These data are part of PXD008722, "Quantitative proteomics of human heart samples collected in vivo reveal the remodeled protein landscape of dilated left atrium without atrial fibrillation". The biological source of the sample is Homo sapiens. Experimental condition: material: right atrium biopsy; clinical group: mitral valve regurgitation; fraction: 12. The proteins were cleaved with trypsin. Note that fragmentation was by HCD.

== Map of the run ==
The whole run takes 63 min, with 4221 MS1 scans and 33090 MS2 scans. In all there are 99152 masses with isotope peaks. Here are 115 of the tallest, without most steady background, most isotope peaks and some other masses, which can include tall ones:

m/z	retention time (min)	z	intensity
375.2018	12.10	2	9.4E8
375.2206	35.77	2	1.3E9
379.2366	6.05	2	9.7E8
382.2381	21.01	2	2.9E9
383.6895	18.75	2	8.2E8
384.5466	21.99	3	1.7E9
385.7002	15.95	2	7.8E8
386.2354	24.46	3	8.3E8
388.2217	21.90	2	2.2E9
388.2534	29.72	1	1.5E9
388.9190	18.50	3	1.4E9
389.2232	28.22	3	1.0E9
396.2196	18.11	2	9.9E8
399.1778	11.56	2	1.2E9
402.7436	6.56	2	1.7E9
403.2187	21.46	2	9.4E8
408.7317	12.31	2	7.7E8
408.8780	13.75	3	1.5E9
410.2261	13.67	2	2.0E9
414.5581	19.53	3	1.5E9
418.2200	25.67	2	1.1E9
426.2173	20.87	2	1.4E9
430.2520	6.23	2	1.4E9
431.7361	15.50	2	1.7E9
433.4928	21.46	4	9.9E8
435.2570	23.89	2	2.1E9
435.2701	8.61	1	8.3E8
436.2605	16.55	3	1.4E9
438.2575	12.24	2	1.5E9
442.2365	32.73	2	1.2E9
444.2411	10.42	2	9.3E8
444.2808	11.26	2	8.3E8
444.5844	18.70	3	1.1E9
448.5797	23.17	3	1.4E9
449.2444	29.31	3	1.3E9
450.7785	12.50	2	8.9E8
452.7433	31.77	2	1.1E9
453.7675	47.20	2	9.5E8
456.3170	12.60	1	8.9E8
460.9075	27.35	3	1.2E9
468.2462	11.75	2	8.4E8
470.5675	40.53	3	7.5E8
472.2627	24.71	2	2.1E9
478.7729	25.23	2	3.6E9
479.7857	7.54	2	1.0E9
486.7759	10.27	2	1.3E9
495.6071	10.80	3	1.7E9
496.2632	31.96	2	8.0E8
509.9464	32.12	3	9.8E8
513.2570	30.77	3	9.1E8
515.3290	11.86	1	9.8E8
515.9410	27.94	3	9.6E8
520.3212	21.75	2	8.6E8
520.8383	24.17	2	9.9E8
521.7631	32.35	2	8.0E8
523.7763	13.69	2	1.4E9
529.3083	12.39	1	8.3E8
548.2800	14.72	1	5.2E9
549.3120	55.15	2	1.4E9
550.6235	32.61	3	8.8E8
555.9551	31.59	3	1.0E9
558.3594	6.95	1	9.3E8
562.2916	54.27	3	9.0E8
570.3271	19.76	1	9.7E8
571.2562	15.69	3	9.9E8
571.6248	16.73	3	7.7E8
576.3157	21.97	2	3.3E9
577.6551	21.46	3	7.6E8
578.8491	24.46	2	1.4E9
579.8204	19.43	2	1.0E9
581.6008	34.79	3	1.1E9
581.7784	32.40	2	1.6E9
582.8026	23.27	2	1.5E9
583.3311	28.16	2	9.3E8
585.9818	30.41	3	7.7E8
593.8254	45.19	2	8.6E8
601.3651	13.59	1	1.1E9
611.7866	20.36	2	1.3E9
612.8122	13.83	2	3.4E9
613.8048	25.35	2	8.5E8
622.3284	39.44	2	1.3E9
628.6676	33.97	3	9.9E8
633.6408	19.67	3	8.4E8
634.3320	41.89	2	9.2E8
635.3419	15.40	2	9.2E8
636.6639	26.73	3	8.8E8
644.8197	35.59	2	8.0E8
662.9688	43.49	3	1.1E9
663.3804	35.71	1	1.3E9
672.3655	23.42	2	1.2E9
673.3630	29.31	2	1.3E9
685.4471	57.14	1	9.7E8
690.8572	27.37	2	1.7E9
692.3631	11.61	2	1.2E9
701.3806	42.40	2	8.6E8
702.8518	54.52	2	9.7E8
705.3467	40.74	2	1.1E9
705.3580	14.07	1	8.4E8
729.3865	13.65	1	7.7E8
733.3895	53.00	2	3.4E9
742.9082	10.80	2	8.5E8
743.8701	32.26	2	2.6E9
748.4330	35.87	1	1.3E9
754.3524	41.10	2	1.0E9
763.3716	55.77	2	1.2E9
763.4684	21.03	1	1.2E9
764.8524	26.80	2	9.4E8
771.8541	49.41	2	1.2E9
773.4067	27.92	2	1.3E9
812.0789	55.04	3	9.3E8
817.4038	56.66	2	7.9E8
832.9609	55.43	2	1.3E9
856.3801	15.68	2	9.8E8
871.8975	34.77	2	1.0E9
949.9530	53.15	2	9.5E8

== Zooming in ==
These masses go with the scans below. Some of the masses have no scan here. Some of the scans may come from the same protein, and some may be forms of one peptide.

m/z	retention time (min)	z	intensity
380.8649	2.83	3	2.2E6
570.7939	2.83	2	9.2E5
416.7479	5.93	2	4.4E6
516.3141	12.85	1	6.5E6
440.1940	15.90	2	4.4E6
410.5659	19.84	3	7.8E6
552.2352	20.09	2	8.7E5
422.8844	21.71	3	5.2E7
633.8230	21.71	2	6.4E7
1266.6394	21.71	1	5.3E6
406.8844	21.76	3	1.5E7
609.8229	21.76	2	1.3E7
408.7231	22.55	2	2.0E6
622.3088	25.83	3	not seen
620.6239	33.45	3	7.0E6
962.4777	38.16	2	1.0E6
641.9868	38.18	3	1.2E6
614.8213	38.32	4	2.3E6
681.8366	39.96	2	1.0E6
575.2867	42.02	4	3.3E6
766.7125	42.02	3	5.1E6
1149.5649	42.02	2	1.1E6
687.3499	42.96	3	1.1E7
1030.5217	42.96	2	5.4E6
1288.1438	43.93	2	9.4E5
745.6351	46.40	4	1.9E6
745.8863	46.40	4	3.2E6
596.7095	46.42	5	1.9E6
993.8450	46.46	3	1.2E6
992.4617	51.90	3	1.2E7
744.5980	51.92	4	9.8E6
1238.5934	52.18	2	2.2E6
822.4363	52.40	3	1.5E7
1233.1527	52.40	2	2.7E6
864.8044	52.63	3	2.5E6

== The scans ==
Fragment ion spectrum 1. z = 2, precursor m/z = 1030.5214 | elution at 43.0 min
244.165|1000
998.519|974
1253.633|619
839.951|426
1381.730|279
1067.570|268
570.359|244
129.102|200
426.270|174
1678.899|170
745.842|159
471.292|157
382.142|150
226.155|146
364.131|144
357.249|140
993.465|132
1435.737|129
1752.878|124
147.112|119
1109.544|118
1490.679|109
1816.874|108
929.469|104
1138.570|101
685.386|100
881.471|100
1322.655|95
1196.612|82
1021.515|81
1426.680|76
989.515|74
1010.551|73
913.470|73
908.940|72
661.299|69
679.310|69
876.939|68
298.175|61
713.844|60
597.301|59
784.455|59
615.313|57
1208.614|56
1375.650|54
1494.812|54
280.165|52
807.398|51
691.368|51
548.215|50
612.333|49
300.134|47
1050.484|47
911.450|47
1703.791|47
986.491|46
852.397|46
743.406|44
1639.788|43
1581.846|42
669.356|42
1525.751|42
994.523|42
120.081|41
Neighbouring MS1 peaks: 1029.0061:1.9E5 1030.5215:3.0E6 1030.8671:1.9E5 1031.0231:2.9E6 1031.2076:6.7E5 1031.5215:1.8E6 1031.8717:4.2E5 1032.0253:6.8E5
Candidate sequences:
1) FSM[Oxidation]PSLKGEGPEVDVNLPK, probability 99%
Protein: Neuroblast differentiation-associated protein AHNAK (AHNAK, Q09666)
Fragment annotation:
- 147.112: y1 +K
- 244.165: y2 +P
- 357.249: y3 +L
- 471.292: y4 +N
- 570.359: y5 +V
- 685.386: y6 +D
- 784.455: y7 +V
- 1010.551: y9 +PE
- 1067.570: y10 +G
- 1196.612: y11 +E
- 1253.633: y12 +G
- 1381.730: y13 +K
- 691.368: y13++
- 1494.812: y14 +L
- 1581.846: y15 +S
- 1678.899: y16 +P
- 839.951: y16++
- 913.470: y17++ +M[Oxidation]
- 382.142: b3 +FSM[Oxidation]
- 679.310: b6 +PSL
- 807.398: b7 +K
- 993.465: b9 +GE
- 1050.484: b10 +G
- 1375.650: b13 +PEV
- 1490.679: b14 +D
- 745.842: b14++
- 1703.791: b16 +VN
- 852.397: b16++
- 1816.874: b17 +L
- 908.940: b17++
- 129.102: y1-H2O
- 226.155: y2-H2O
- 881.471: y17-CH4SO++
- 364.131: b3-H2O
- 548.215: b5-H2O
- 615.313: b6-CH4SO
- 661.299: b6-H2O
- 743.406: b7-CH4SO
- 929.469: b9-CH4SO
- 986.491: b10-CH4SO
- 1426.680: b14-CH4SO
- 1525.751: b15-CH4SO
- 1639.788: b16-CH4SO
- 1752.878: b17-CH4SO
- 998.519: p-CH4SO++
- 1021.515: p-H2O++
- 280.165: internal PSL-H2O
- 298.175: internal PSL
- 426.270: internal PSLK
- 612.333: internal PSLKGE
- 120.081: imm F

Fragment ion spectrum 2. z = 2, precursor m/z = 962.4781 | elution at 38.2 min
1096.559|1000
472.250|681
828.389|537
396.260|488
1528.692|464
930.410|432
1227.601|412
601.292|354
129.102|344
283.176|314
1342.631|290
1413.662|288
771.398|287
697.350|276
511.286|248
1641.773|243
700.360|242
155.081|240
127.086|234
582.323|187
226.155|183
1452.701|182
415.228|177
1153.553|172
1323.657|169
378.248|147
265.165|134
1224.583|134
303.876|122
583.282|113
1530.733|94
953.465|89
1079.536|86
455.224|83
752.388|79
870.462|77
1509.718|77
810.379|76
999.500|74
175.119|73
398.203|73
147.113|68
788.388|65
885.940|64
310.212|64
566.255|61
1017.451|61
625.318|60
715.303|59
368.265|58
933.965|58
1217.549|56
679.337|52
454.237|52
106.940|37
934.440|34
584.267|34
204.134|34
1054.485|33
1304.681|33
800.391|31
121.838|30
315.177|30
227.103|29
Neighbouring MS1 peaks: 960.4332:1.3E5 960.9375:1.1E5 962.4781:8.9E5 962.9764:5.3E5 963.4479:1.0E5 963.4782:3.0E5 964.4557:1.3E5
Candidate sequences:
1) GPKLDADMPEVAVEGPNGK, probability 99%
Protein: Neuroblast differentiation-associated protein AHNAK (AHNAK, Q09666)
Fragment annotation:
- 147.113: y1 +K
- 204.134: y2 +G
- 415.228: y4 +PN
- 472.250: y5 +G
- 601.292: y6 +E
- 700.360: y7 +V
- 771.398: y8 +A
- 870.462: y9 +V
- 999.500: y10 +E
- 1096.559: y11 +P
- 1227.601: y12 +M
- 1342.631: y13 +D
- 1413.662: y14 +A
- 1528.692: y15 +D
- 1641.773: y16 +L
- 933.965: y18++ +PK
- 155.081: b2 +GP
- 283.176: b3 +K
- 396.260: b4 +L
- 511.286: b5 +D
- 582.323: b6 +A
- 697.350: b7 +D
- 828.389: b8 +M
- 1054.485: b10 +PE
- 1153.553: b11 +V
- 1224.583: b12 +A
- 1323.657: b13 +V
- 1452.701: b14 +E
- 1509.718: b15 +G
- 129.102: y1-H2O
- 398.203: y4-NH3
- 455.224: y5-NH3
- 583.282: y6-H2O
- 584.267: y6-NH3
- 1079.536: y11-NH3
- 265.165: b3-H2O
- 378.248: b4-H2O
- 679.337: b7-H2O
- 810.379: b8-H2O
- 127.086: a2
- 368.265: a4
- 800.391: a8
- 953.465: p-H2O++
- 226.155: internal PK
- 227.103: internal PE
- 625.318: internal PEVAVE

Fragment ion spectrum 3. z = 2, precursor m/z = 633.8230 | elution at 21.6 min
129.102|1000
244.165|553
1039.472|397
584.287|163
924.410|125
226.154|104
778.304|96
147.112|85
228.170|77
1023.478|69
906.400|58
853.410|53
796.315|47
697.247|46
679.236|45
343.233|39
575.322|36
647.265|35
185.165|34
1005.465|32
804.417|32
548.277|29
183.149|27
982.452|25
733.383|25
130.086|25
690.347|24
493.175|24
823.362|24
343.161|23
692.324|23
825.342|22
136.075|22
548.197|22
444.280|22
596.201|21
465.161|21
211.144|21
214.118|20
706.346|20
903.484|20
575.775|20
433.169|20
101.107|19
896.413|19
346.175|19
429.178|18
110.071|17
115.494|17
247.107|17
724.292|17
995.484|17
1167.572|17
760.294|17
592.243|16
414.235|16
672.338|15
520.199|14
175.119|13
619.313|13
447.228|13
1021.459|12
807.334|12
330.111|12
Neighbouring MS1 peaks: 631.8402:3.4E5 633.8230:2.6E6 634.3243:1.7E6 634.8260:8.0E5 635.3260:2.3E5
Candidate sequences:
1) VKGEYDMTVPK, probability 99%
Protein: Neuroblast differentiation-associated protein AHNAK (AHNAK, Q09666)
Fragment annotation:
- 147.112: y1 +K
- 244.165: y2 +P
- 343.233: y3 +V
- 444.280: y4 +T
- 575.322: y5 +M
- 690.347: y6 +D
- 853.410: y7 +Y
- 982.452: y8 +E
- 1039.472: y9 +G
- 1167.572: y10 +K
- 584.287: y10++
- 228.170: b2 +VK
- 414.235: b4 +GE
- 692.324: b6 +YD
- 823.362: b7 +M
- 924.410: b8 +T
- 1023.478: b9 +V
- 129.102: y1-H2O
- 130.086: y1-NH3
- 226.154: y2-H2O
- 672.338: y6-H2O
- 1021.459: y9-H2O
- 575.775: y10-NH3++
- 211.144: b2-NH3
- 906.400: b8-H2O
- 1005.465: b9-H2O
- 896.413: a8
- 995.484: a9
- 465.161: internal GEYD
- 101.107: imm K
- 136.075: imm Y

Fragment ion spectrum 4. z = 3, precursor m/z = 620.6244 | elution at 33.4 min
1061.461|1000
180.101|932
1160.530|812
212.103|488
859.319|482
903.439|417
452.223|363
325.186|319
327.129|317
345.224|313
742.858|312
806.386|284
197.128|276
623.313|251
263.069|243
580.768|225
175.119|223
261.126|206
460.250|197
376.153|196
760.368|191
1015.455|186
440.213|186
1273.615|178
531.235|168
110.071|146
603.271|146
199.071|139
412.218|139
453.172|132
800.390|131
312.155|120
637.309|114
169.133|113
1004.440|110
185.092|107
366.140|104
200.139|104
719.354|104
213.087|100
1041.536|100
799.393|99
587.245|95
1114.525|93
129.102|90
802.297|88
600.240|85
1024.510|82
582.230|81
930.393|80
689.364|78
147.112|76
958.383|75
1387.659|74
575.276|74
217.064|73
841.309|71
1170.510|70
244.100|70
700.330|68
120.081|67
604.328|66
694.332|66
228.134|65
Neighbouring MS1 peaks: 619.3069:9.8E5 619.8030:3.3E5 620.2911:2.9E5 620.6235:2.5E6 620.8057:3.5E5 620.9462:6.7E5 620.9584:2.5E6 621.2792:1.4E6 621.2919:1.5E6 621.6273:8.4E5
Candidate sequences:
1) IM[Oxidation]DPNIVGS[Formyl]EHYDVAR, probability 90%
Protein: ATP synthase F(1) complex subunit beta, mitochondrial (ATP5F1B, P06576)
Fragment annotation:
- 175.119: y1 +R
- 345.224: y3 +VA
- 460.250: y4 +D
- 623.313: y5 +Y
- 760.368: y6 +H
- 1004.440: y8 +S[Formyl]E
- 1061.461: y9 +G
- 531.235: y9++
- 1160.530: y10 +V
- 580.768: y10++
- 1273.615: y11 +I
- 637.309: y11++
- 1387.659: y12 +N
- 694.332: y12++
- 742.858: y13++ +P
- 261.126: b2 +IM[Oxidation]
- 376.153: b3 +D
- 587.245: b5 +PN
- 700.330: b6 +I
- 799.393: b7 +V
- 197.128: b2-CH4SO
- 312.155: b3-CH4SO
- 185.092: internal DP-CO
- 200.139: internal NI-CO
- 212.103: internal PN
- 213.087: internal DP
- 228.134: internal NI
- 263.069: internal M[Oxidation]D
- 325.186: internal PNI
- 327.129: internal DPN
- 440.213: internal DPNI
- 110.071: imm H

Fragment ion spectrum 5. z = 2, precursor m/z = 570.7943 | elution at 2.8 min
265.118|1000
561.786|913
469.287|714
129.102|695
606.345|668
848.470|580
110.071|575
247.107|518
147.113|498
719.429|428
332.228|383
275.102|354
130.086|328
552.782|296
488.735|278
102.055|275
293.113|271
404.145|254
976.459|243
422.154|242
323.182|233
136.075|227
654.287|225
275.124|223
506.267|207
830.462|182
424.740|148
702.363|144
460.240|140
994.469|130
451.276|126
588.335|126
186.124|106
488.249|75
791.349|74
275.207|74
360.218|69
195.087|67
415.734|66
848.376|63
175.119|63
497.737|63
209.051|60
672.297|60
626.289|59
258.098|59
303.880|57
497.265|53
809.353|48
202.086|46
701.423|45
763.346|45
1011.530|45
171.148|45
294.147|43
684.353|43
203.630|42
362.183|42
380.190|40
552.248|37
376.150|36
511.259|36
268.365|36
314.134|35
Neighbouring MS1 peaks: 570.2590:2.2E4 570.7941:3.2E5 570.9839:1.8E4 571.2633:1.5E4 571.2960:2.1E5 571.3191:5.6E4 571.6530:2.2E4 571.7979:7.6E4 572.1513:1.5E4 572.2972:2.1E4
Candidate sequences:
1) EYEIHHGKK, probability 99%
Protein: DnaJ homolog subfamily C member 10 (DNAJC10, Q8IXB1)
Fragment annotation:
- 147.113: y1 +K
- 275.207: y2 +K
- 332.228: y3 +G
- 469.287: y4 +H
- 606.345: y5 +H
- 719.429: y6 +I
- 360.218: y6++
- 848.470: y7 +E
- 424.740: y7++
- 1011.530: y8 +Y
- 506.267: y8++
- 293.113: b2 +EY
- 422.154: b3 +E
- 672.297: b5 +IH
- 809.353: b6 +H
- 994.469: b8 +GK
- 497.737: b8++
- 129.102: y1-H2O
- 130.086: y1-NH3
- 451.276: y4-H2O
- 830.462: y7-H2O
- 415.734: y7-H2O++
- 497.265: y8-H2O++
- 275.102: b2-H2O
- 404.145: b3-H2O
- 654.287: b5-H2O
- 791.349: b6-H2O
- 976.459: b8-H2O
- 488.735: b8-H2O++
- 102.055: a1
- 265.118: a2
- 561.786: p-H2O++
- 186.124: internal GK
- 195.087: internal HG
- 275.124: internal HH
- 323.182: internal HGK
- 362.183: internal EIH-H2O
- 380.190: internal EIH
- 460.240: internal HHGK
- 110.071: imm H
- 136.075: imm Y

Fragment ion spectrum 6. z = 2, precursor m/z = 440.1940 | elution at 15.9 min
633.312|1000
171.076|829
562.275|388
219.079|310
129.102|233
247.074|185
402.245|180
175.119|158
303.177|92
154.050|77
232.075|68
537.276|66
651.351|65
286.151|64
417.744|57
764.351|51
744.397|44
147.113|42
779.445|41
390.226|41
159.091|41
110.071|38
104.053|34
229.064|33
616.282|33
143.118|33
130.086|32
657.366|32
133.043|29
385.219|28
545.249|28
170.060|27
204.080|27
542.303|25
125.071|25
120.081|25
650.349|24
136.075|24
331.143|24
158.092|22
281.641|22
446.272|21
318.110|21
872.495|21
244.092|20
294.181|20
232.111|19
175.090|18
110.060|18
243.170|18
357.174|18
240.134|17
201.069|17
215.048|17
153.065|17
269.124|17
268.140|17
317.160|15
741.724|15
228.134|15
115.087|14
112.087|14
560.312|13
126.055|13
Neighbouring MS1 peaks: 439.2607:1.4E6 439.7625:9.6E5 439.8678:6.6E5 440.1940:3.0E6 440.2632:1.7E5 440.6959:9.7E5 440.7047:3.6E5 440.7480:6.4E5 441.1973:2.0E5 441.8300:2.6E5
Candidate sequences:
1) N[Deamidated]MAC[Carbamidomethyl]VQR, probability 99%
Protein: Transgelin-2 (TAGLN2, P37802)
Fragment annotation:
- 175.119: y1 +R
- 303.177: y2 +Q
- 402.245: y3 +V
- 562.275: y4 +C[Carbamidomethyl]
- 281.641: y4++
- 633.312: y5 +A
- 317.160: y5++
- 764.351: y6 +M
- 247.074: b2 +N[Deamidated]M
- 318.110: b3 +A
- 158.092: y1-NH3
- 286.151: y2-NH3
- 385.219: y3-NH3
- 545.249: y4-NH3
- 616.282: y5-NH3
- 229.064: b2-H2O
- 219.079: a2
- 204.080: internal AC[Carbamidomethyl]-CO
- 228.134: internal VQ
- 232.075: internal AC[Carbamidomethyl]
- 331.143: internal AC[Carbamidomethyl]V
- 104.053: imm M
- 112.087: imm R-NH3
- 133.043: imm C(cam)

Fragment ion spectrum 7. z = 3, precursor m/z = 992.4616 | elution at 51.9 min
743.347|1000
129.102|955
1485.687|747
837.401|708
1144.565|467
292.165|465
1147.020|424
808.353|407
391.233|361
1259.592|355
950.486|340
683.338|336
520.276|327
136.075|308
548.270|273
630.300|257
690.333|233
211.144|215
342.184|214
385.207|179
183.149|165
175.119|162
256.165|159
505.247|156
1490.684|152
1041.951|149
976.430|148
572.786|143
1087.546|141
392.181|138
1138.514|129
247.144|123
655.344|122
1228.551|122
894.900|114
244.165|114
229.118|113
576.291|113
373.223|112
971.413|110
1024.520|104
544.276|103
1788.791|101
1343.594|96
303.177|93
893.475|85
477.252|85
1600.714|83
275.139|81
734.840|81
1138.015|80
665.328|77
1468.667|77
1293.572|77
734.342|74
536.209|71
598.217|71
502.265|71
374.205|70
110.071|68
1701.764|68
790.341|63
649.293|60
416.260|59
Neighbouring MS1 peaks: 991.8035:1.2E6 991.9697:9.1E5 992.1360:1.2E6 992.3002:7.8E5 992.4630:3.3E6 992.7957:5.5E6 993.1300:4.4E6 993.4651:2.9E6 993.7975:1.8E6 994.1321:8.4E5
Candidate sequences:
1) YKVEYPIMYSTDPEN[Deamidated]GHIFNC[Carbamidomethyl]IQR, probability 99%
Protein: Glutathione S-transferase 3, mitochondrial (MGST3, O14880)
Fragment annotation:
- 175.119: y1 +R
- 303.177: y2 +Q
- 416.260: y3 +I
- 576.291: y4 +C[Carbamidomethyl]
- 690.333: y5 +N
- 837.401: y6 +F
- 950.486: y7 +I
- 1087.546: y8 +H
- 544.276: y8++
- 1144.565: y9 +G
- 572.786: y9++
- 1259.592: y10 +N[Deamidated]
- 630.300: y10++
- 1485.687: y12 +PE
- 743.347: y12++
- 1600.714: y13 +D
- 1701.764: y14 +T
- 1788.791: y15 +S
- 894.900: y15++
- 976.430: y16++ +Y
- 1041.951: y17++ +M
- 1147.020: y19++ +PI
- 1228.551: y20++ +Y
- 292.165: b2 +YK
- 391.233: b3 +V
- 520.276: b4 +E
- 683.338: b5 +Y
- 893.475: b7 +PI
- 1024.520: b8 +M
- 1490.684: b12
- 1468.667: y12-NH3
- 734.342: y12-H2O++
- 734.840: y12-NH3++
- 1138.015: y19-H2O++
- 1138.514: y19-NH3++
- 275.139: b2-NH3
- 373.223: b3-H2O
- 374.205: b3-NH3
- 502.265: b4-H2O
- 665.328: b5-H2O
- 655.344: a5
- 183.149: internal PI-CO
- 211.144: internal PI
- 229.118: internal VE
- 342.184: internal PIM
- 392.181: internal VEY
- 505.247: internal YPIM
- 536.209: internal PEN[Deamidated]GH
- 649.293: internal PEN[Deamidated]GHI
- 110.071: imm H
- 136.075: imm Y

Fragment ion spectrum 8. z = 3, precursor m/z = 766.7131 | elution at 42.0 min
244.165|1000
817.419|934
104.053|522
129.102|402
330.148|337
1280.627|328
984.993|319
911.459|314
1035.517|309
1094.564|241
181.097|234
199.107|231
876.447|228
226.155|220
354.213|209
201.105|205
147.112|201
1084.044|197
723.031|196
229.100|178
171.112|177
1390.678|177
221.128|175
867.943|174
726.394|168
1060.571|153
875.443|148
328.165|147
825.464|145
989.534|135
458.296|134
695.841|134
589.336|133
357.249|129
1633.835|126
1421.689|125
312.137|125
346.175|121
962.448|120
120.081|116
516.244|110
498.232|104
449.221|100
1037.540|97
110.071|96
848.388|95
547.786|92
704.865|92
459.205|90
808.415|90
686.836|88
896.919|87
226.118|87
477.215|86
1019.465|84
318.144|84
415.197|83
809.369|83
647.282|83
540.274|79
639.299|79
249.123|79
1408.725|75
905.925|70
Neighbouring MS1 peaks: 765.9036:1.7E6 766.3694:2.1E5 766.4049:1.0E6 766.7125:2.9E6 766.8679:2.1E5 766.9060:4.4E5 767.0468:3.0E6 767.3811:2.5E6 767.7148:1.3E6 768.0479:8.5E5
Candidate sequences:
1) MPTFSTPGAKGEGPDVHMTLPK, probability 99%
Protein: Neuroblast differentiation-associated protein AHNAK (AHNAK, Q09666)
Fragment annotation:
- 147.112: y1 +K
- 244.165: y2 +P
- 357.249: y3 +L
- 458.296: y4 +T
- 589.336: y5 +M
- 726.394: y6 +H
- 825.464: y7 +V
- 1037.540: y9 +PD
- 1094.564: y10 +G
- 547.786: y10++
- 1280.627: y12 +GE
- 1408.725: y13 +K
- 704.865: y13++
- 1633.835: y16 +PGA
- 817.419: y16++
- 867.943: y17++ +T
- 911.459: y18++ +S
- 984.993: y19++ +F
- 1035.517: y20++ +T
- 1084.044: y21++ +P
- 723.031: y21+++
- 229.100: b2 +MP
- 330.148: b3 +T
- 477.215: b4 +F
- 129.102: y1-H2O
- 226.155: y2-H2O
- 808.415: y16-H2O++
- 312.137: b3-H2O
- 459.205: b4-H2O
- 647.282: b6-H2O
- 1019.465: b20-NH3++
- 201.105: a2
- 449.221: a4
- 171.112: internal PT-CO
- 181.097: internal PT-H2O
- 199.107: internal PT
- 221.128: internal TF-CO
- 226.118: internal PGA
- 249.123: internal TF
- 328.165: internal PTF-H2O
- 346.175: internal PTF
- 354.213: internal PGAK
- 540.274: internal PGAKGE
- 104.053: imm M
- 110.071: imm H
- 120.081: imm F

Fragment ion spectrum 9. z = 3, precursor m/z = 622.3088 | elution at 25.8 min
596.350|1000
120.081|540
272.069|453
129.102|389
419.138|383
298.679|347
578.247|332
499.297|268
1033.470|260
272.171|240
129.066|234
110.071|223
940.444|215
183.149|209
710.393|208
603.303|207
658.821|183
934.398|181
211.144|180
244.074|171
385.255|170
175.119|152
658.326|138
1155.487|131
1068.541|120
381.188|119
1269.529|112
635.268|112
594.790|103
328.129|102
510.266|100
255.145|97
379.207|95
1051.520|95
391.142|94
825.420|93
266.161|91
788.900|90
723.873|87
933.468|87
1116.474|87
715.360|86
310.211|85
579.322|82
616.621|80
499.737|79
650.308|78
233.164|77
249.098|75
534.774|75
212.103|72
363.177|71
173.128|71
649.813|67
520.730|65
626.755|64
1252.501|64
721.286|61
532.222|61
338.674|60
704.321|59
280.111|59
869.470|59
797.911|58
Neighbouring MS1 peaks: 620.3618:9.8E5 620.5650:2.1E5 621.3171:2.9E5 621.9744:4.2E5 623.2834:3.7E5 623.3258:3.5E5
Candidate sequences:
1) VKGDMDVSVPKVEGEM[Oxidation]K isolated at M+1, probability 25%
2) something else, probability 75%
Protein: Neuroblast differentiation-associated protein AHNAK (AHNAK, Q09666), if the peptide is right
Fragment annotation:
- 212.103: y3++ +EM[Oxidation]K
- 933.468: y8
- 129.102: y1-H2O
- 869.470: y8-CH4SO
- 658.326: y12-H2O++
- 658.821: y12-NH3++
- 211.144: b2-NH3

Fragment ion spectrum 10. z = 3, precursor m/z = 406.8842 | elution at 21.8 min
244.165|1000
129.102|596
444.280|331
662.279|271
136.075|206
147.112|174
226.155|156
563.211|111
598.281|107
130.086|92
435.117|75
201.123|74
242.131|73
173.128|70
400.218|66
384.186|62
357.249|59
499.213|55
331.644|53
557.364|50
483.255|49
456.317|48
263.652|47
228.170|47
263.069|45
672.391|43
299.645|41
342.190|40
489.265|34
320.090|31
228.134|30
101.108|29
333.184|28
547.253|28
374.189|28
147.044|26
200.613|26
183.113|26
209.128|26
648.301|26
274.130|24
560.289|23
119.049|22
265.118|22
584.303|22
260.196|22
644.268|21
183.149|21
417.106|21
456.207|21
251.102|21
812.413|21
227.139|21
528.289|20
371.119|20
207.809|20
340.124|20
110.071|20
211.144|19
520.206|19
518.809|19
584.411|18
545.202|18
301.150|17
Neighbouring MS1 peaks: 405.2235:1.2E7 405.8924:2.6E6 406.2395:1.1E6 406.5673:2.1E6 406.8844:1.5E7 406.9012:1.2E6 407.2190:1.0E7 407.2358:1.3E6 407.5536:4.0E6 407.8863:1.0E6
Candidate sequences:
1) VKGDM[Oxidation]DISLPK, probability 99%
Protein: Neuroblast differentiation-associated protein AHNAK (AHNAK, Q09666)
Fragment annotation:
- 147.112: y1 +K
- 244.165: y2 +P
- 357.249: y3 +L
- 444.280: y4 +S
- 557.364: y5 +I
- 672.391: y6 +D
- 560.289: y10++
- 228.170: b2 +VK
- 400.218: b4 +GD
- 200.613: b4++
- 547.253: b5 +M[Oxidation]
- 274.130: b5++
- 662.279: b6 +D
- 331.644: b6++
- 129.102: y1-H2O
- 130.086: y1-NH3
- 226.155: y2-H2O
- 227.139: y2-NH3
- 528.289: y10-CH4SO++
- 211.144: b2-NH3
- 483.255: b5-CH4SO
- 598.281: b6-CH4SO
- 644.268: b6-H2O
- 173.128: internal IS-CO
- 183.113: internal IS-H2O
- 201.123: internal IS
- 263.069: internal DM[Oxidation]
- 301.150: internal KGD
- 320.090: internal GDM[Oxidation]
- 435.117: internal GDM[Oxidation]D
- 101.108: imm K

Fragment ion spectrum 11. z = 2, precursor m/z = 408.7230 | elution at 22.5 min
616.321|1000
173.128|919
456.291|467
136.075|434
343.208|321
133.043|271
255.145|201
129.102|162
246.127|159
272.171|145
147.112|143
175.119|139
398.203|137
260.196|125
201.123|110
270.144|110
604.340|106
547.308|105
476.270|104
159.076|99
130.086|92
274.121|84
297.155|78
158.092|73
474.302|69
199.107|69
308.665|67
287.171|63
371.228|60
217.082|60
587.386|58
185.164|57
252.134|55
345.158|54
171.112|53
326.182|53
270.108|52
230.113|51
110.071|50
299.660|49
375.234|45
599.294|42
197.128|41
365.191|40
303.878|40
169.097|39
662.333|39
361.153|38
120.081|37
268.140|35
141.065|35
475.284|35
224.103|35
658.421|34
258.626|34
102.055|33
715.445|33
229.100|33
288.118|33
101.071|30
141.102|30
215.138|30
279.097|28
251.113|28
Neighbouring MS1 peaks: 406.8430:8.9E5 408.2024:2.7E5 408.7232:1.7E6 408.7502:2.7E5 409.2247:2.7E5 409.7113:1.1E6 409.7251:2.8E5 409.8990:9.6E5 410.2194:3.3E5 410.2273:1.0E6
Candidate sequences:
1) SLC[Carbamidomethyl]LAPR, probability 98%
Protein: Protein Dok-7 (DOK7, Q18PE1)
Fragment annotation:
- 175.119: y1 +R
- 272.171: y2 +P
- 343.208: y3 +A
- 456.291: y4 +L
- 616.321: y5 +C[Carbamidomethyl]
- 308.665: y5++
- 201.123: b2 +SL
- 361.153: b3 +C[Carbamidomethyl]
- 158.092: y1-NH3
- 255.145: y2-NH3
- 326.182: y3-NH3
- 599.294: y5-NH3
- 173.128: a2
- 141.102: internal AP-CO
- 169.097: internal AP
- 246.127: internal LC[Carbamidomethyl]-CO
- 274.121: internal LC[Carbamidomethyl]
- 345.158: internal C[Carbamidomethyl]LA
- 133.043: imm C(cam)

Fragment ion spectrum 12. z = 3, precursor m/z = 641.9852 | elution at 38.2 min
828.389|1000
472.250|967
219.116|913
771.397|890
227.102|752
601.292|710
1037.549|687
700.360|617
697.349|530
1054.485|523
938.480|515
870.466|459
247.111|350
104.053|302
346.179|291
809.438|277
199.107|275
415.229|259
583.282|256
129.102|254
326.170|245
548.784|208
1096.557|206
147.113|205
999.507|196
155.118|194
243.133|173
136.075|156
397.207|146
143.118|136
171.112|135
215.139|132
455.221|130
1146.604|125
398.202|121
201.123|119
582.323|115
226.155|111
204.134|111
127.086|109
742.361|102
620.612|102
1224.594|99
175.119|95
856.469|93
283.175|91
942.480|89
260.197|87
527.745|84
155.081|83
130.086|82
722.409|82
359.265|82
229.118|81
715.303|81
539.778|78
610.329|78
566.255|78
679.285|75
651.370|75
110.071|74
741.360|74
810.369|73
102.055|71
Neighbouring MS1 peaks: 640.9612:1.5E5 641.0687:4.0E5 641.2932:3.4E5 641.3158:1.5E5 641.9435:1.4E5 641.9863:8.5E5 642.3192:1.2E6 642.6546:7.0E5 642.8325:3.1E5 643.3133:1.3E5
Same neutral mass as scan 2, in a different charge state and at about the same time. Shared peaks include that scan's y4, y5, y6, y7, y8, y9, y10 and y11.
Candidate sequences:
1) GPKLDADMPEVAVEGPNGK, probability 99%
Protein: Neuroblast differentiation-associated protein AHNAK (AHNAK, Q09666)
Fragment annotation:
- 147.113: y1 +K
- 204.134: y2 +G
- 415.229: y4 +PN
- 472.250: y5 +G
- 601.292: y6 +E
- 700.360: y7 +V
- 771.397: y8 +A
- 870.466: y9 +V
- 999.507: y10 +E
- 1096.557: y11 +P
- 548.784: y11++
- 155.081: b2 +GP
- 283.175: b3 +K
- 582.323: b6 +LDA
- 697.349: b7 +D
- 828.389: b8 +M
- 1054.485: b10 +PE
- 527.745: b10++
- 1224.594: b12 +VA
- 129.102: y1-H2O
- 130.086: y1-NH3
- 398.202: y4-NH3
- 455.221: y5-NH3
- 583.282: y6-H2O
- 539.778: y11-H2O++
- 127.086: a2
- 143.118: internal VA-CO
- 171.112: internal VA
- 199.107: internal PE-CO
- 201.123: internal LD-CO
- 226.155: internal PK
- 227.102: internal PE
- 229.118: internal LD
- 326.170: internal PEV
- 397.207: internal PEVA
- 102.055: imm E
- 104.053: imm M

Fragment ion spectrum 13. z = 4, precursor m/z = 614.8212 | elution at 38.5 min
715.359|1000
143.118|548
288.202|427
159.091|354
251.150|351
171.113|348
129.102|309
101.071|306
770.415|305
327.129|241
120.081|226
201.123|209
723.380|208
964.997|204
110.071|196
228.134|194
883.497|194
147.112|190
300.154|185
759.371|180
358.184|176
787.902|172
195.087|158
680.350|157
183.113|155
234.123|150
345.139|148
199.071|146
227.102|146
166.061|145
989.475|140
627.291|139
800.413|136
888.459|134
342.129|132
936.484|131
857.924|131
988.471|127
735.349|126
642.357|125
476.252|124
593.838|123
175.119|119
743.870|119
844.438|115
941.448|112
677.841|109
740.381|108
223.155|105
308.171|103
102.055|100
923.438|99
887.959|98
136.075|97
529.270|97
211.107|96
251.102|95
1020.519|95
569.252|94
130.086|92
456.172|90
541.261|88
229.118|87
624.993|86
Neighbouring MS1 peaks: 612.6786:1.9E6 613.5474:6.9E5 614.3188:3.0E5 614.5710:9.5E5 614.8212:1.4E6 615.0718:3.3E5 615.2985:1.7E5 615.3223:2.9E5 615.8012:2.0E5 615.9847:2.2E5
Candidate sequences:
1) AVEVQGPSLESGDHGKIKFPTMK isolated at M+1, probability 99%
Protein: Neuroblast differentiation-associated protein AHNAK (AHNAK, Q09666)
Fragment annotation:
- 147.112: y1 +K
- 476.252: y4 +PTM
- 593.838: y10++
- 723.380: y13++ +SGD
- 787.902: y14++ +E
- 844.438: y15++ +L
- 887.959: y16++ +S
- 936.484: y17++ +P
- 964.997: y18++ +G
- 171.113: b2 +AV
- 300.154: b3 +E
- 129.102: y1-H2O
- 130.086: y1-NH3
- 1020.519: y19-NH3++
- 143.118: a2
- 101.071: imm Q
- 102.055: imm E
- 110.071: imm H
- 120.081: imm F
- 888.459: y16++ 13C

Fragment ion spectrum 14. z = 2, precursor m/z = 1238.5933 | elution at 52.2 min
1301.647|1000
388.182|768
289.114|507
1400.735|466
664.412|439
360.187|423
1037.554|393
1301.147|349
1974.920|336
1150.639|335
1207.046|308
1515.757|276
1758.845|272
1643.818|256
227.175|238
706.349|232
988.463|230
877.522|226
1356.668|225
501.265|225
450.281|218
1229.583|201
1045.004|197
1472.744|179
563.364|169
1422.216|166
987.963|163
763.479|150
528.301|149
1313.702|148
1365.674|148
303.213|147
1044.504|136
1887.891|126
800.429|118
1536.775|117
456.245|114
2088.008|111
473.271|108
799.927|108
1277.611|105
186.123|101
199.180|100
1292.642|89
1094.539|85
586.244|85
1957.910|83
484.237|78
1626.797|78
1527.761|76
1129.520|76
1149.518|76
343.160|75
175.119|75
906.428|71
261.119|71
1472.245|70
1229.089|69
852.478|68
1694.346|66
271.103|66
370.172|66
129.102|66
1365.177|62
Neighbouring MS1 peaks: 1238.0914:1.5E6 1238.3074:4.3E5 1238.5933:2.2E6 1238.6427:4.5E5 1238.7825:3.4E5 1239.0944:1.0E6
Candidate sequences:
1) SSNVLSEDQDSYLC[Carbamidomethyl]NVTLFRK isolated at M+1, probability 99%
Protein: V-type proton ATPase subunit C 1 (ATP6V1C1, P21283)
Fragment annotation:
- 303.213: y2 +RK
- 450.281: y3 +F
- 563.364: y4 +L
- 664.412: y5 +T
- 763.479: y6 +V
- 877.522: y7 +N
- 1037.554: y8 +C[Carbamidomethyl]
- 1150.639: y9 +L
- 1313.702: y10 +Y
- 1400.735: y11 +S
- 1515.757: y12 +D
- 1643.818: y13 +Q
- 1758.845: y14 +D
- 1887.891: y15 +E
- 1974.920: y16 +S
- 987.963: y16++
- 2088.008: y17 +L
- 1044.504: y17++
- 289.114: b3 +SSN
- 388.182: b4 +V
- 501.265: b5 +L
- 129.102: y1-H2O
- 1626.797: y13-NH3
- 271.103: b3-H2O
- 370.172: b4-H2O
- 484.237: b5-NH3
- 261.119: a3
- 360.187: a4
- 473.271: a5
- 1229.089: p-H2O++
- 1229.583: p-NH3++
- 988.463: y16++ 13C
- 1045.004: y17++ 13C

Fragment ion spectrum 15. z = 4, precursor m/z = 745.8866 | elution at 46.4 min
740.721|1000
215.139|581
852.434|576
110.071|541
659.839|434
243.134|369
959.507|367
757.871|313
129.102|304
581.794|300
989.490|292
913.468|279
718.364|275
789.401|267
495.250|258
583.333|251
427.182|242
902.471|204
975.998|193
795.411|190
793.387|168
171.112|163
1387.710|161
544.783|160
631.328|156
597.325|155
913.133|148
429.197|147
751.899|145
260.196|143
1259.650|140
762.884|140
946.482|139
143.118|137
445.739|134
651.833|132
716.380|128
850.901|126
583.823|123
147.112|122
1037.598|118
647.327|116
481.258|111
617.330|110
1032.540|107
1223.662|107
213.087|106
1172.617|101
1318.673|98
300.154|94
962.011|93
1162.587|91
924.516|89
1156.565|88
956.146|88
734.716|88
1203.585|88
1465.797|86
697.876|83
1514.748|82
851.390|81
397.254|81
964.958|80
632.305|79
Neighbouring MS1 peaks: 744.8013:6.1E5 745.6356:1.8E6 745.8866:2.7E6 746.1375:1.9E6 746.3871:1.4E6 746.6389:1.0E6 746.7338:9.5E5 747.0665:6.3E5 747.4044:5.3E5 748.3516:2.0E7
Candidate sequences:
1) LEGELKGPKVDIDAPDVDVHGPDWHLK isolated at M+1, probability 99%
Protein: Neuroblast differentiation-associated protein AHNAK (AHNAK, Q09666)
Fragment annotation:
- 147.112: y1 +K
- 260.196: y2 +L
- 397.254: y3 +H
- 583.333: y4 +W
- 795.411: y6 +PD
- 852.434: y7 +G
- 989.490: y8 +H
- 495.250: y8++
- 544.783: y9++ +V
- 1203.585: y10 +D
- 651.833: y11++ +V
- 757.871: y13++ +PD
- 793.387: y14++ +A
- 850.901: y15++ +D
- 964.958: y17++ +DI
- 913.133: y25+++
- 956.146: y26+++ +E
- 243.134: b2 +LE
- 300.154: b3 +G
- 429.197: b4 +E
- 583.823: b11++
- 697.876: b13++ +ID
- 1465.797: b14 +A
- 946.482: b18++
- 631.328: b18+++
- 129.102: y1-H2O
- 215.139: a2
- 213.087: internal PD
- 427.182: internal PDVD
- 110.071: imm H
- 913.468: y25+++ 13C

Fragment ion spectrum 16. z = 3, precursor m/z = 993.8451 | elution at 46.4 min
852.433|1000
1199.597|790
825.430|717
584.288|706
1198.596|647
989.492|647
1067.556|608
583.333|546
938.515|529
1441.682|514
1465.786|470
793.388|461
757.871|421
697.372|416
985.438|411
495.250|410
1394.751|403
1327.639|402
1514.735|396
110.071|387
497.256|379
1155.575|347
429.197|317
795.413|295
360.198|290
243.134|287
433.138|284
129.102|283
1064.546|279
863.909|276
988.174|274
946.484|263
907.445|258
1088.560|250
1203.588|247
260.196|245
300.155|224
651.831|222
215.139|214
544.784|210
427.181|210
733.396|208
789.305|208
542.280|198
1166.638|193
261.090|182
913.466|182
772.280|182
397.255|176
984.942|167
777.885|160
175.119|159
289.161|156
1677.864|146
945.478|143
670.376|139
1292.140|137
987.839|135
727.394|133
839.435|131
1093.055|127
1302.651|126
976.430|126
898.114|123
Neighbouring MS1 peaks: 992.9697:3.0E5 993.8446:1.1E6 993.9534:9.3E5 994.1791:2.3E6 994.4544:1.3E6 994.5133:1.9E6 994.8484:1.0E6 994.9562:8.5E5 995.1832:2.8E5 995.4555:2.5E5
Candidate sequences:
1) LEGELKGPKVDIDAPDVDVHGPDWHLK, probability 99%
Protein: Neuroblast differentiation-associated protein AHNAK (AHNAK, Q09666)
Fragment annotation:
- 260.196: y2 +LK
- 397.255: y3 +H
- 583.333: y4 +W
- 795.413: y6 +PD
- 852.433: y7 +G
- 989.492: y8 +H
- 495.250: y8++
- 1088.560: y9 +V
- 544.784: y9++
- 1203.588: y10 +D
- 1302.651: y11 +V
- 651.831: y11++
- 1514.735: y13 +PD
- 757.871: y13++
- 793.388: y14++ +A
- 907.445: y16++ +ID
- 1155.575: y21++
- 243.134: b2 +LE
- 300.155: b3 +G
- 429.197: b4 +E
- 542.280: b5 +L
- 670.376: b6 +K
- 727.394: b7 +G
- 1166.638: b11
- 1394.751: b13 +ID
- 1465.786: b14 +A
- 733.396: b14++
- 1677.864: b16 +PD
- 839.435: b16++
- 946.484: b18++ +VD
- 1064.546: b20++ +VH
- 1093.055: b21++ +G
- 1292.140: b24++ +PDW
- 129.102: y1-H2O
- 215.139: a2
- 987.839: p-H2O+++
- 988.174: p-NH3+++
- 427.181: internal PDVD
- 110.071: imm H
Likely co-fragmented peptide: MEGDLNEMEIQLSHANR, charge 2, m/z 993.95; its peaks: y1 175.119, b2 261.090, y2 289.161, y3 360.198, b4 433.138, y4 497.256, y5 584.288, y6 697.372, b7 789.305, y7 825.430, y8 938.515, y9 1067.556, y10 1198.596, y11 1327.639, y12 1441.682

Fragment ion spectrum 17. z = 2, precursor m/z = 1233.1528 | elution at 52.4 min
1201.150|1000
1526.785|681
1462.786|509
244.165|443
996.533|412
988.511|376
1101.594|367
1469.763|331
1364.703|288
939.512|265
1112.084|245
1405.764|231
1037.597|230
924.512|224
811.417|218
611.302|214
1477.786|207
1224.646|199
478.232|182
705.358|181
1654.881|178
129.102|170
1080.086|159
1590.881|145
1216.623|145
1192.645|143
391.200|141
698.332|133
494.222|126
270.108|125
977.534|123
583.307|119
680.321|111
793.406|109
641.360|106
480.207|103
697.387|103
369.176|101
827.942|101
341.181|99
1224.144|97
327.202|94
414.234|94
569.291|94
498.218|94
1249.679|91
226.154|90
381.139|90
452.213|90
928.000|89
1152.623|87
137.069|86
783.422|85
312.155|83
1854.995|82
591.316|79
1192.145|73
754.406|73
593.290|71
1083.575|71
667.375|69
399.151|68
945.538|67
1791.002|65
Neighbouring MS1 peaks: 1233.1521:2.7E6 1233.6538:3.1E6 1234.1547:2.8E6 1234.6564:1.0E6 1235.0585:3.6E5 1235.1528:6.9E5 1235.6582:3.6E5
Candidate sequences:
1) LEGPDVSLKGPGVDLPSVNLSM[Oxidation]PK, probability 99%
Protein: Neuroblast differentiation-associated protein AHNAK (AHNAK, Q09666)
Fragment annotation:
- 244.165: y2 +PK
- 391.200: y3 +M[Oxidation]
- 478.232: y4 +S
- 591.316: y5 +L
- 705.358: y6 +N
- 988.511: y9 +PSV
- 1101.594: y10 +L
- 1216.623: y11 +D
- 1469.763: y14 +PGV
- 1526.785: y15 +G
- 1654.881: y16 +K
- 827.942: y16++
- 1854.995: y18 +SL
- 928.000: y18++
- 977.534: y19++ +V
- 1083.575: y21++ +PD
- 1112.084: y22++ +G
- 611.302: b6
- 698.332: b7 +S
- 811.417: b8 +L
- 939.512: b9 +K
- 996.533: b10 +G
- 1249.679: b13 +PGV
- 1364.703: b14 +D
- 1477.786: b15 +L
- 129.102: y1-H2O
- 226.154: y2-H2O
- 327.202: y3-CH4SO
- 414.234: y4-CH4SO
- 641.360: y6-CH4SO
- 924.512: y9-CH4SO
- 1037.597: y10-CH4SO
- 1152.623: y11-CH4SO
- 1405.764: y14-CH4SO
- 1462.786: y15-CH4SO
- 1590.881: y16-CH4SO
- 1791.002: y18-CH4SO
- 945.538: y19-CH4SO++
- 1080.086: y22-CH4SO++
- 494.222: b5-H2O
- 593.290: b6-H2O
- 680.321: b7-H2O
- 793.406: b8-H2O
- 583.307: a6
- 783.422: a8
- 1201.150: p-CH4SO++
- 1224.144: p-H2O++
- 1224.646: p-NH3++
- 270.108: internal GPD
- 312.155: internal PDV
- 369.176: internal GPDV
- 399.151: internal EGPD

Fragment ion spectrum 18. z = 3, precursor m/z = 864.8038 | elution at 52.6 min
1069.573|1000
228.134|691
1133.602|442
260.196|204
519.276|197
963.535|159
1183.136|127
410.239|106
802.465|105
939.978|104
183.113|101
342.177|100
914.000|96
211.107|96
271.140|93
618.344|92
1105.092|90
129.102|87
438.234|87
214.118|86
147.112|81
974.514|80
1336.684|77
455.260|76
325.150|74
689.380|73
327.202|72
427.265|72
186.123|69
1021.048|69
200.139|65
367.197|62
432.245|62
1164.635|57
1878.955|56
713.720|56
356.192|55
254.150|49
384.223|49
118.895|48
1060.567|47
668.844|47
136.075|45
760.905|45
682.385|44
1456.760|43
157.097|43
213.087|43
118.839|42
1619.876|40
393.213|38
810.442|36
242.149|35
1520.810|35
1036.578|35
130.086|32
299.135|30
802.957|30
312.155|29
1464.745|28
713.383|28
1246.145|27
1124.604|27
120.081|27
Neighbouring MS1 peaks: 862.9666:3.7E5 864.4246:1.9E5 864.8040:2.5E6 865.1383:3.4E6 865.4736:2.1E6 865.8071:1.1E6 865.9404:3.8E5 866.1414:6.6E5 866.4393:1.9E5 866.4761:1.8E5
Candidate sequences:
1) LNVGAPDVTLRGPSLQGDLAVSGDIK, probability 99%
Protein: Neuroblast differentiation-associated protein AHNAK (AHNAK, Q09666)
Fragment annotation:
- 147.112: y1 +K
- 260.196: y2 +I
- 432.245: y4 +GD
- 519.276: y5 +S
- 618.344: y6 +V
- 689.380: y7 +A
- 802.465: y8 +L
- 974.514: y10 +GD
- 1456.760: y15
- 914.000: y18++ +TLR
- 963.535: y19++ +V
- 1021.048: y20++ +D
- 1069.573: y21++ +P
- 1105.092: y22++ +A
- 1133.602: y23++ +G
- 1183.136: y24++ +V
- 228.134: b2 +LN
- 327.202: b3 +V
- 384.223: b4 +G
- 455.260: b5 +A
- 129.102: y1-H2O
- 130.086: y1-NH3
- 1060.567: y21-H2O++
- 1124.604: y23-H2O++
- 211.107: b2-NH3
- 367.197: b4-NH3
- 438.234: b5-NH3
- 200.139: a2
- 427.265: a5
- 157.097: internal VG
- 186.123: internal NV-CO
- 213.087: internal PD
- 214.118: internal NV
- 242.149: internal LQ
- 271.140: internal NVG
- 312.155: internal PDV
- 342.177: internal NVGA
- 682.385: internal PDVTLR

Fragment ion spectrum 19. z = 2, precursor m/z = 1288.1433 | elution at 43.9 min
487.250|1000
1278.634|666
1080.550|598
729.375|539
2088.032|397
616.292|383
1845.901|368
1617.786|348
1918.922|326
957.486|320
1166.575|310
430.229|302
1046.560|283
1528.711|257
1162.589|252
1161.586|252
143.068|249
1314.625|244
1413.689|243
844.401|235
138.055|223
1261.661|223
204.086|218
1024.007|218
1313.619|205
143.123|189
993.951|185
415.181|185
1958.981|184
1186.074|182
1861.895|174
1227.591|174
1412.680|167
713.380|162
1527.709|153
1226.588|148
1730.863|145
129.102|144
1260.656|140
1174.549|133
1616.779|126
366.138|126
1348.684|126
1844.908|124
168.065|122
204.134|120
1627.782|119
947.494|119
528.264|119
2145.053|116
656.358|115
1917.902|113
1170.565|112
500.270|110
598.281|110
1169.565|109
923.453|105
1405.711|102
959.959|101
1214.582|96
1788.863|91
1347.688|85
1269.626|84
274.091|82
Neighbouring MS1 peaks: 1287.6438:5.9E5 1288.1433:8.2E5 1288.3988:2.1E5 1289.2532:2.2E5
Candidate sequences:
1) LEGDLKGPHVDVSGPDIDIEGPEGK isolated at M+2, probability 99%
Protein: Neuroblast differentiation-associated protein AHNAK (AHNAK, Q09666)
Fragment annotation:
- 204.134: y2 +GK
- 430.229: y4 +PE
- 487.250: y5 +G
- 616.292: y6 +E
- 729.375: y7 +I
- 844.401: y8 +D
- 957.486: y9 +I
- 1169.565: y11 +PD
- 1226.588: y12 +G
- 1313.619: y13 +S
- 1412.680: y14 +V
- 1527.709: y15 +D
- 1917.902: y19
- 415.181: b4
- 528.264: b5 +L
- 656.358: b6 +K
- 713.380: b7 +G
- 947.494: b9 +PH
- 1046.560: b10 +V
- 1161.586: b11 +D
- 1260.656: b12 +V
- 1347.688: b13 +S
- 1616.779: b16 +GPD
- 1844.908: b18 +ID
- 129.102: y1-H2O
- 598.281: y6-H2O
- 500.270: a5
- 1278.634: p-NH3++
- 1162.589: b11 13C
- 1170.565: y11 13C
- 1227.591: y12 13C
- 1261.661: b12 13C
- 1314.625: y13 13C
- 1348.684: b13 13C
- 1413.689: y14 13C
- 1528.711: y15 13C
- 1617.786: b16 13C
- 1845.901: b18 13C
- 1918.922: y19 13C

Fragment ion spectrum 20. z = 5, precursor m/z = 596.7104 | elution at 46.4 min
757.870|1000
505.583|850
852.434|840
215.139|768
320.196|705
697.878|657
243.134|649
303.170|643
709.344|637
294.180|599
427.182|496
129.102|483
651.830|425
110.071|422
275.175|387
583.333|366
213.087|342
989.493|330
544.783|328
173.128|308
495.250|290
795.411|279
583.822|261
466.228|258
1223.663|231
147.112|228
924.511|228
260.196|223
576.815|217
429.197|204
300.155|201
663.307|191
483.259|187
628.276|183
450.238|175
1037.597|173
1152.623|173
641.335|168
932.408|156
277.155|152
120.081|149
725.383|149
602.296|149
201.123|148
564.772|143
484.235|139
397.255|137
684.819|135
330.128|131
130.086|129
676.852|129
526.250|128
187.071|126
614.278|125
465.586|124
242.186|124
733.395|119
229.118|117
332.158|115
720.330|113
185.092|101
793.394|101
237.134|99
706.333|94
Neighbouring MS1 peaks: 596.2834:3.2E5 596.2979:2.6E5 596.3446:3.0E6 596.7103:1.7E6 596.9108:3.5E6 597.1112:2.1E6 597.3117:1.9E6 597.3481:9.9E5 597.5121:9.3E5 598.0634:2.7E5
Same neutral mass as scan 16, at another charge and at about the same time. Shared peaks include that scan's y6, y7, y8, y8++, y9++, y11++, y13++ and y14++.
Candidate sequences:
1) LEGELKGPKVDIDAPDVDVHGPDWHLK, probability 99%
Protein: Neuroblast differentiation-associated protein AHNAK (AHNAK, Q09666)
Fragment annotation:
- 147.112: y1 +K
- 260.196: y2 +L
- 397.255: y3 +H
- 583.333: y4 +W
- 795.411: y6 +PD
- 852.434: y7 +G
- 989.493: y8 +H
- 495.250: y8++
- 544.783: y9++ +V
- 602.296: y10++ +D
- 651.830: y11++ +V
- 709.344: y12++ +D
- 757.870: y13++ +P
- 505.583: y13+++
- 793.394: y14++ +A
- 243.134: b2 +LE
- 300.155: b3 +G
- 429.197: b4 +E
- 583.822: b11++
- 697.878: b13++ +ID
- 465.586: b13+++
- 733.395: b14++ +A
- 129.102: y1-H2O
- 130.086: y1-NH3
- 242.186: y2-H2O
- 215.139: a2
- 185.092: internal PD-CO
- 187.071: internal EG
- 201.123: internal DI-CO
- 213.087: internal PD
- 229.118: internal DI
- 237.134: internal VH
- 330.128: internal DVD
- 427.182: internal PDVD
- 526.250: internal PDVDV
- 663.307: internal PDVDVH
- 110.071: imm H

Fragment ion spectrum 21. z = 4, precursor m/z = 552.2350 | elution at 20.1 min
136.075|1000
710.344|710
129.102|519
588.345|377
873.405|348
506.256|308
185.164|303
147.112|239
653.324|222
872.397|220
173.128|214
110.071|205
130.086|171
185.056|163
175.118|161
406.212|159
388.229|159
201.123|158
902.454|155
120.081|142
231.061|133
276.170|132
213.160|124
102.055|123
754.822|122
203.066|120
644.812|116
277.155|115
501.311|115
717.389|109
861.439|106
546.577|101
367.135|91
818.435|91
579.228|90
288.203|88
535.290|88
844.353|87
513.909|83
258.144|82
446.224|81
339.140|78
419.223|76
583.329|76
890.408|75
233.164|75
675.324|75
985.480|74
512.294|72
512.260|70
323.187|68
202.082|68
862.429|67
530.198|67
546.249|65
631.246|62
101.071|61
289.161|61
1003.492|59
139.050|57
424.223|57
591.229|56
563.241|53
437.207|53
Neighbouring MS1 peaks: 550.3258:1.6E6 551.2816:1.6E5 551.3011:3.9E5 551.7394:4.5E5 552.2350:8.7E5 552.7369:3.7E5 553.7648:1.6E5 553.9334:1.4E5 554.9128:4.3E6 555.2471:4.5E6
Candidate sequences: no reliable match

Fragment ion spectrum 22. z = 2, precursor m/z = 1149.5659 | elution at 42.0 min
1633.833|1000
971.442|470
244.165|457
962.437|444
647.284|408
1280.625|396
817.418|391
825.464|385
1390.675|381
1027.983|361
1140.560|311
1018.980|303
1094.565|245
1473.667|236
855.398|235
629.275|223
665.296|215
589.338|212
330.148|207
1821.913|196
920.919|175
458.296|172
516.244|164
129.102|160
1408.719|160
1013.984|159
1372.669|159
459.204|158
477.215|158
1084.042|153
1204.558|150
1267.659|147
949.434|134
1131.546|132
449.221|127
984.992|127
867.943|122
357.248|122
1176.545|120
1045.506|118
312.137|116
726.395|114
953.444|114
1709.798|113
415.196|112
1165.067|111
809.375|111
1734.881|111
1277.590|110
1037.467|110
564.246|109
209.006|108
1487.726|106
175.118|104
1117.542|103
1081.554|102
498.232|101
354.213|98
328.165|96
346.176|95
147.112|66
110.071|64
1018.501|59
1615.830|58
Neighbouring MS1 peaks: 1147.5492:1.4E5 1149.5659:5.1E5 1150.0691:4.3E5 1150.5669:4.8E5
Same neutral mass as scan 8, in a different charge state and at about the same time. The peaks in common include that scan's y10, y12, y13, y16, y16++, y17++, y19++ and y21++.
Candidate sequences:
1) MPTFSTPGAKGEGPDVHMTLPK, probability 99%
Protein: Neuroblast differentiation-associated protein AHNAK (AHNAK, Q09666)
Fragment annotation:
- 147.112: y1 +K
- 244.165: y2 +P
- 357.248: y3 +L
- 458.296: y4 +T
- 589.338: y5 +M
- 726.395: y6 +H
- 825.464: y7 +V
- 1094.565: y10 +GPD
- 1280.625: y12 +GE
- 1408.719: y13 +K
- 1633.833: y16 +PGA
- 817.418: y16++
- 1734.881: y17 +T
- 867.943: y17++
- 1821.913: y18 +S
- 984.992: y19++ +F
- 1084.042: y21++ +PT
- 330.148: b3 +MPT
- 477.215: b4 +F
- 564.246: b5 +S
- 665.296: b6 +T
- 1018.501: b10
- 1204.558: b12 +GE
- 1473.667: b15 +GPD
- 1709.798: b17 +VH
- 855.398: b17++
- 920.919: b18++ +M
- 971.442: b19++ +T
- 1027.983: b20++ +L
- 129.102: y1-H2O
- 1615.830: y16-H2O
- 312.137: b3-H2O
- 459.204: b4-H2O
- 647.284: b6-H2O
- 962.437: b19-H2O++
- 1018.980: b20-H2O++
- 449.221: a4
- 1140.560: p-H2O++
- 328.165: internal PTF-H2O
- 346.176: internal PTF
- 354.213: internal PGAK
- 110.071: imm H

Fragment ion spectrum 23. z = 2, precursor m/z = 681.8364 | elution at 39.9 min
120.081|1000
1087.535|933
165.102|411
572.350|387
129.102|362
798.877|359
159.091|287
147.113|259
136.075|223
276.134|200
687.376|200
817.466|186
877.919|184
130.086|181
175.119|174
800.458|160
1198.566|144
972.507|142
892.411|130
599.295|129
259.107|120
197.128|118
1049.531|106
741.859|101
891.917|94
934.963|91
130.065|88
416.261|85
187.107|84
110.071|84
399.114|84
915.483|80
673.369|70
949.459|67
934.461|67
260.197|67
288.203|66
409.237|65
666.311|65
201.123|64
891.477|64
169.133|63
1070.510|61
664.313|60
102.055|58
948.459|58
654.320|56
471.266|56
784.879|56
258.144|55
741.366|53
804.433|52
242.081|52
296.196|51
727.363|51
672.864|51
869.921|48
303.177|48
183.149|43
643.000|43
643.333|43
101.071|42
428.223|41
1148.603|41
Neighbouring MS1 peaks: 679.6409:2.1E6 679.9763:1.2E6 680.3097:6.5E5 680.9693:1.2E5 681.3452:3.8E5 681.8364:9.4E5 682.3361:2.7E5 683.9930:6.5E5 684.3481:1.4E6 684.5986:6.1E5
Candidate sequences:
1) FQN[Deamidated]GDIDGVLQR, probability 99%
Protein: Mitochondrial 10-formyltetrahydrofolate dehydrogenase (ALDH1L2, Q3SY69)
Fragment annotation:
- 175.119: y1 +R
- 303.177: y2 +Q
- 416.261: y3 +L
- 572.350: y5 +GV
- 687.376: y6 +D
- 800.458: y7 +I
- 915.483: y8 +D
- 972.507: y9 +G
- 1087.535: y10 +N[Deamidated]
- 276.134: b2 +FQ
- 1070.510: y10-NH3
- 1198.566: y11-NH3
- 599.295: y11-H2O++
- 259.107: b2-NH3
- 101.071: imm Q
- 120.081: imm F

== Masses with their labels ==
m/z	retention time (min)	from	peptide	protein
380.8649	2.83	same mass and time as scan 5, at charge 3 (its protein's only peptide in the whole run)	EYEIHHGKK	DNAJC10 (rests on one peptide)
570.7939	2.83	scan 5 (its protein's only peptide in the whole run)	EYEIHHGKK	DNAJC10 (rests on one peptide)
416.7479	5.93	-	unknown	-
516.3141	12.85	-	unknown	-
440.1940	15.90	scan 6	N[Deamidated]MAC[Carbamidomethyl]VQR	TAGLN2
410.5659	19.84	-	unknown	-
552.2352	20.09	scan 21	unknown	-
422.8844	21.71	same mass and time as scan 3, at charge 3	VKGEYDMTVPK	AHNAK
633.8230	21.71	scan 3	VKGEYDMTVPK	AHNAK
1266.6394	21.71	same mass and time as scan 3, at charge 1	VKGEYDMTVPK	AHNAK
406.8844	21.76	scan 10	VKGDM[Oxidation]DISLPK	AHNAK
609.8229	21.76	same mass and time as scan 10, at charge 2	VKGDM[Oxidation]DISLPK	AHNAK
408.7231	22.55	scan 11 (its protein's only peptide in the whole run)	SLC[Carbamidomethyl]LAPR	DOK7 (rests on one peptide)
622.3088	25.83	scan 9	VKGDMDVSVPKVEGEM[Oxidation]K isolated at M+1 (only a guess)	AHNAK, if the peptide is right
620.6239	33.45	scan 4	IM[Oxidation]DPNIVGS[Formyl]EHYDVAR	ATP5F1B
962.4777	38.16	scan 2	GPKLDADMPEVAVEGPNGK	AHNAK
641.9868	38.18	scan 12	GPKLDADMPEVAVEGPNGK	AHNAK
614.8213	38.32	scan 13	AVEVQGPSLESGDHGKIKFPTMK isolated at M+1	AHNAK
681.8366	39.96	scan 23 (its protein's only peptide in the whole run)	FQN[Deamidated]GDIDGVLQR	ALDH1L2 (rests on one peptide)
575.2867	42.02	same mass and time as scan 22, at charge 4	MPTFSTPGAKGEGPDVHMTLPK	AHNAK
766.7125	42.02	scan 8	MPTFSTPGAKGEGPDVHMTLPK	AHNAK
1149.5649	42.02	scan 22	MPTFSTPGAKGEGPDVHMTLPK	AHNAK
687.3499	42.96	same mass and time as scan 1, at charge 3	FSM[Oxidation]PSLKGEGPEVDVNLPK	AHNAK
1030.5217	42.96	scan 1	FSM[Oxidation]PSLKGEGPEVDVNLPK	AHNAK
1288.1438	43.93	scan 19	LEGDLKGPHVDVSGPDIDIEGPEGK isolated at M+2	AHNAK
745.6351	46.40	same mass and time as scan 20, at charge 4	LEGELKGPKVDIDAPDVDVHGPDWHLK	AHNAK
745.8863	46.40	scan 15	LEGELKGPKVDIDAPDVDVHGPDWHLK isolated at M+1	AHNAK
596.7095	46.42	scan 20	LEGELKGPKVDIDAPDVDVHGPDWHLK	AHNAK
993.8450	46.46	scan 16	LEGELKGPKVDIDAPDVDVHGPDWHLK	AHNAK
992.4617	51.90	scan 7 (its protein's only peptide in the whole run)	YKVEYPIMYSTDPEN[Deamidated]GHIFNC[Carbamidomethyl]IQR	MGST3 (rests on one peptide)
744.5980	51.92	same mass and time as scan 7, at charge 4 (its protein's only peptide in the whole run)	YKVEYPIMYSTDPEN[Deamidated]GHIFNC[Carbamidomethyl]IQR	MGST3 (rests on one peptide)
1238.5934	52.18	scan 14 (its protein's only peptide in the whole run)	SSNVLSEDQDSYLC[Carbamidomethyl]NVTLFRK isolated at M+1	ATP6V1C1 (rests on one peptide)
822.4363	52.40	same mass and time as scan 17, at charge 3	LEGPDVSLKGPGVDLPSVNLSM[Oxidation]PK	AHNAK
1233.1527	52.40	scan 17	LEGPDVSLKGPGVDLPSVNLSM[Oxidation]PK	AHNAK
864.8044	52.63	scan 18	LNVGAPDVTLRGPSLQGDLAVSGDIK	AHNAK

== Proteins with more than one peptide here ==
- Scans 1, 2, 3, 8, 10, 12, 13, 15, 16, 17, 18, 19, 20 and 22: 10 peptides of Neuroblast differentiation-associated protein AHNAK (AHNAK, Q09666). These scans cover residues 288-310, 633-654, 722-748, 960-970, 1134-1152, 2350-2368, 2411-2435, 4607-4617, 5273-5296 and 5356-5381 of its 5890 residues. Scan 9 may belong here too.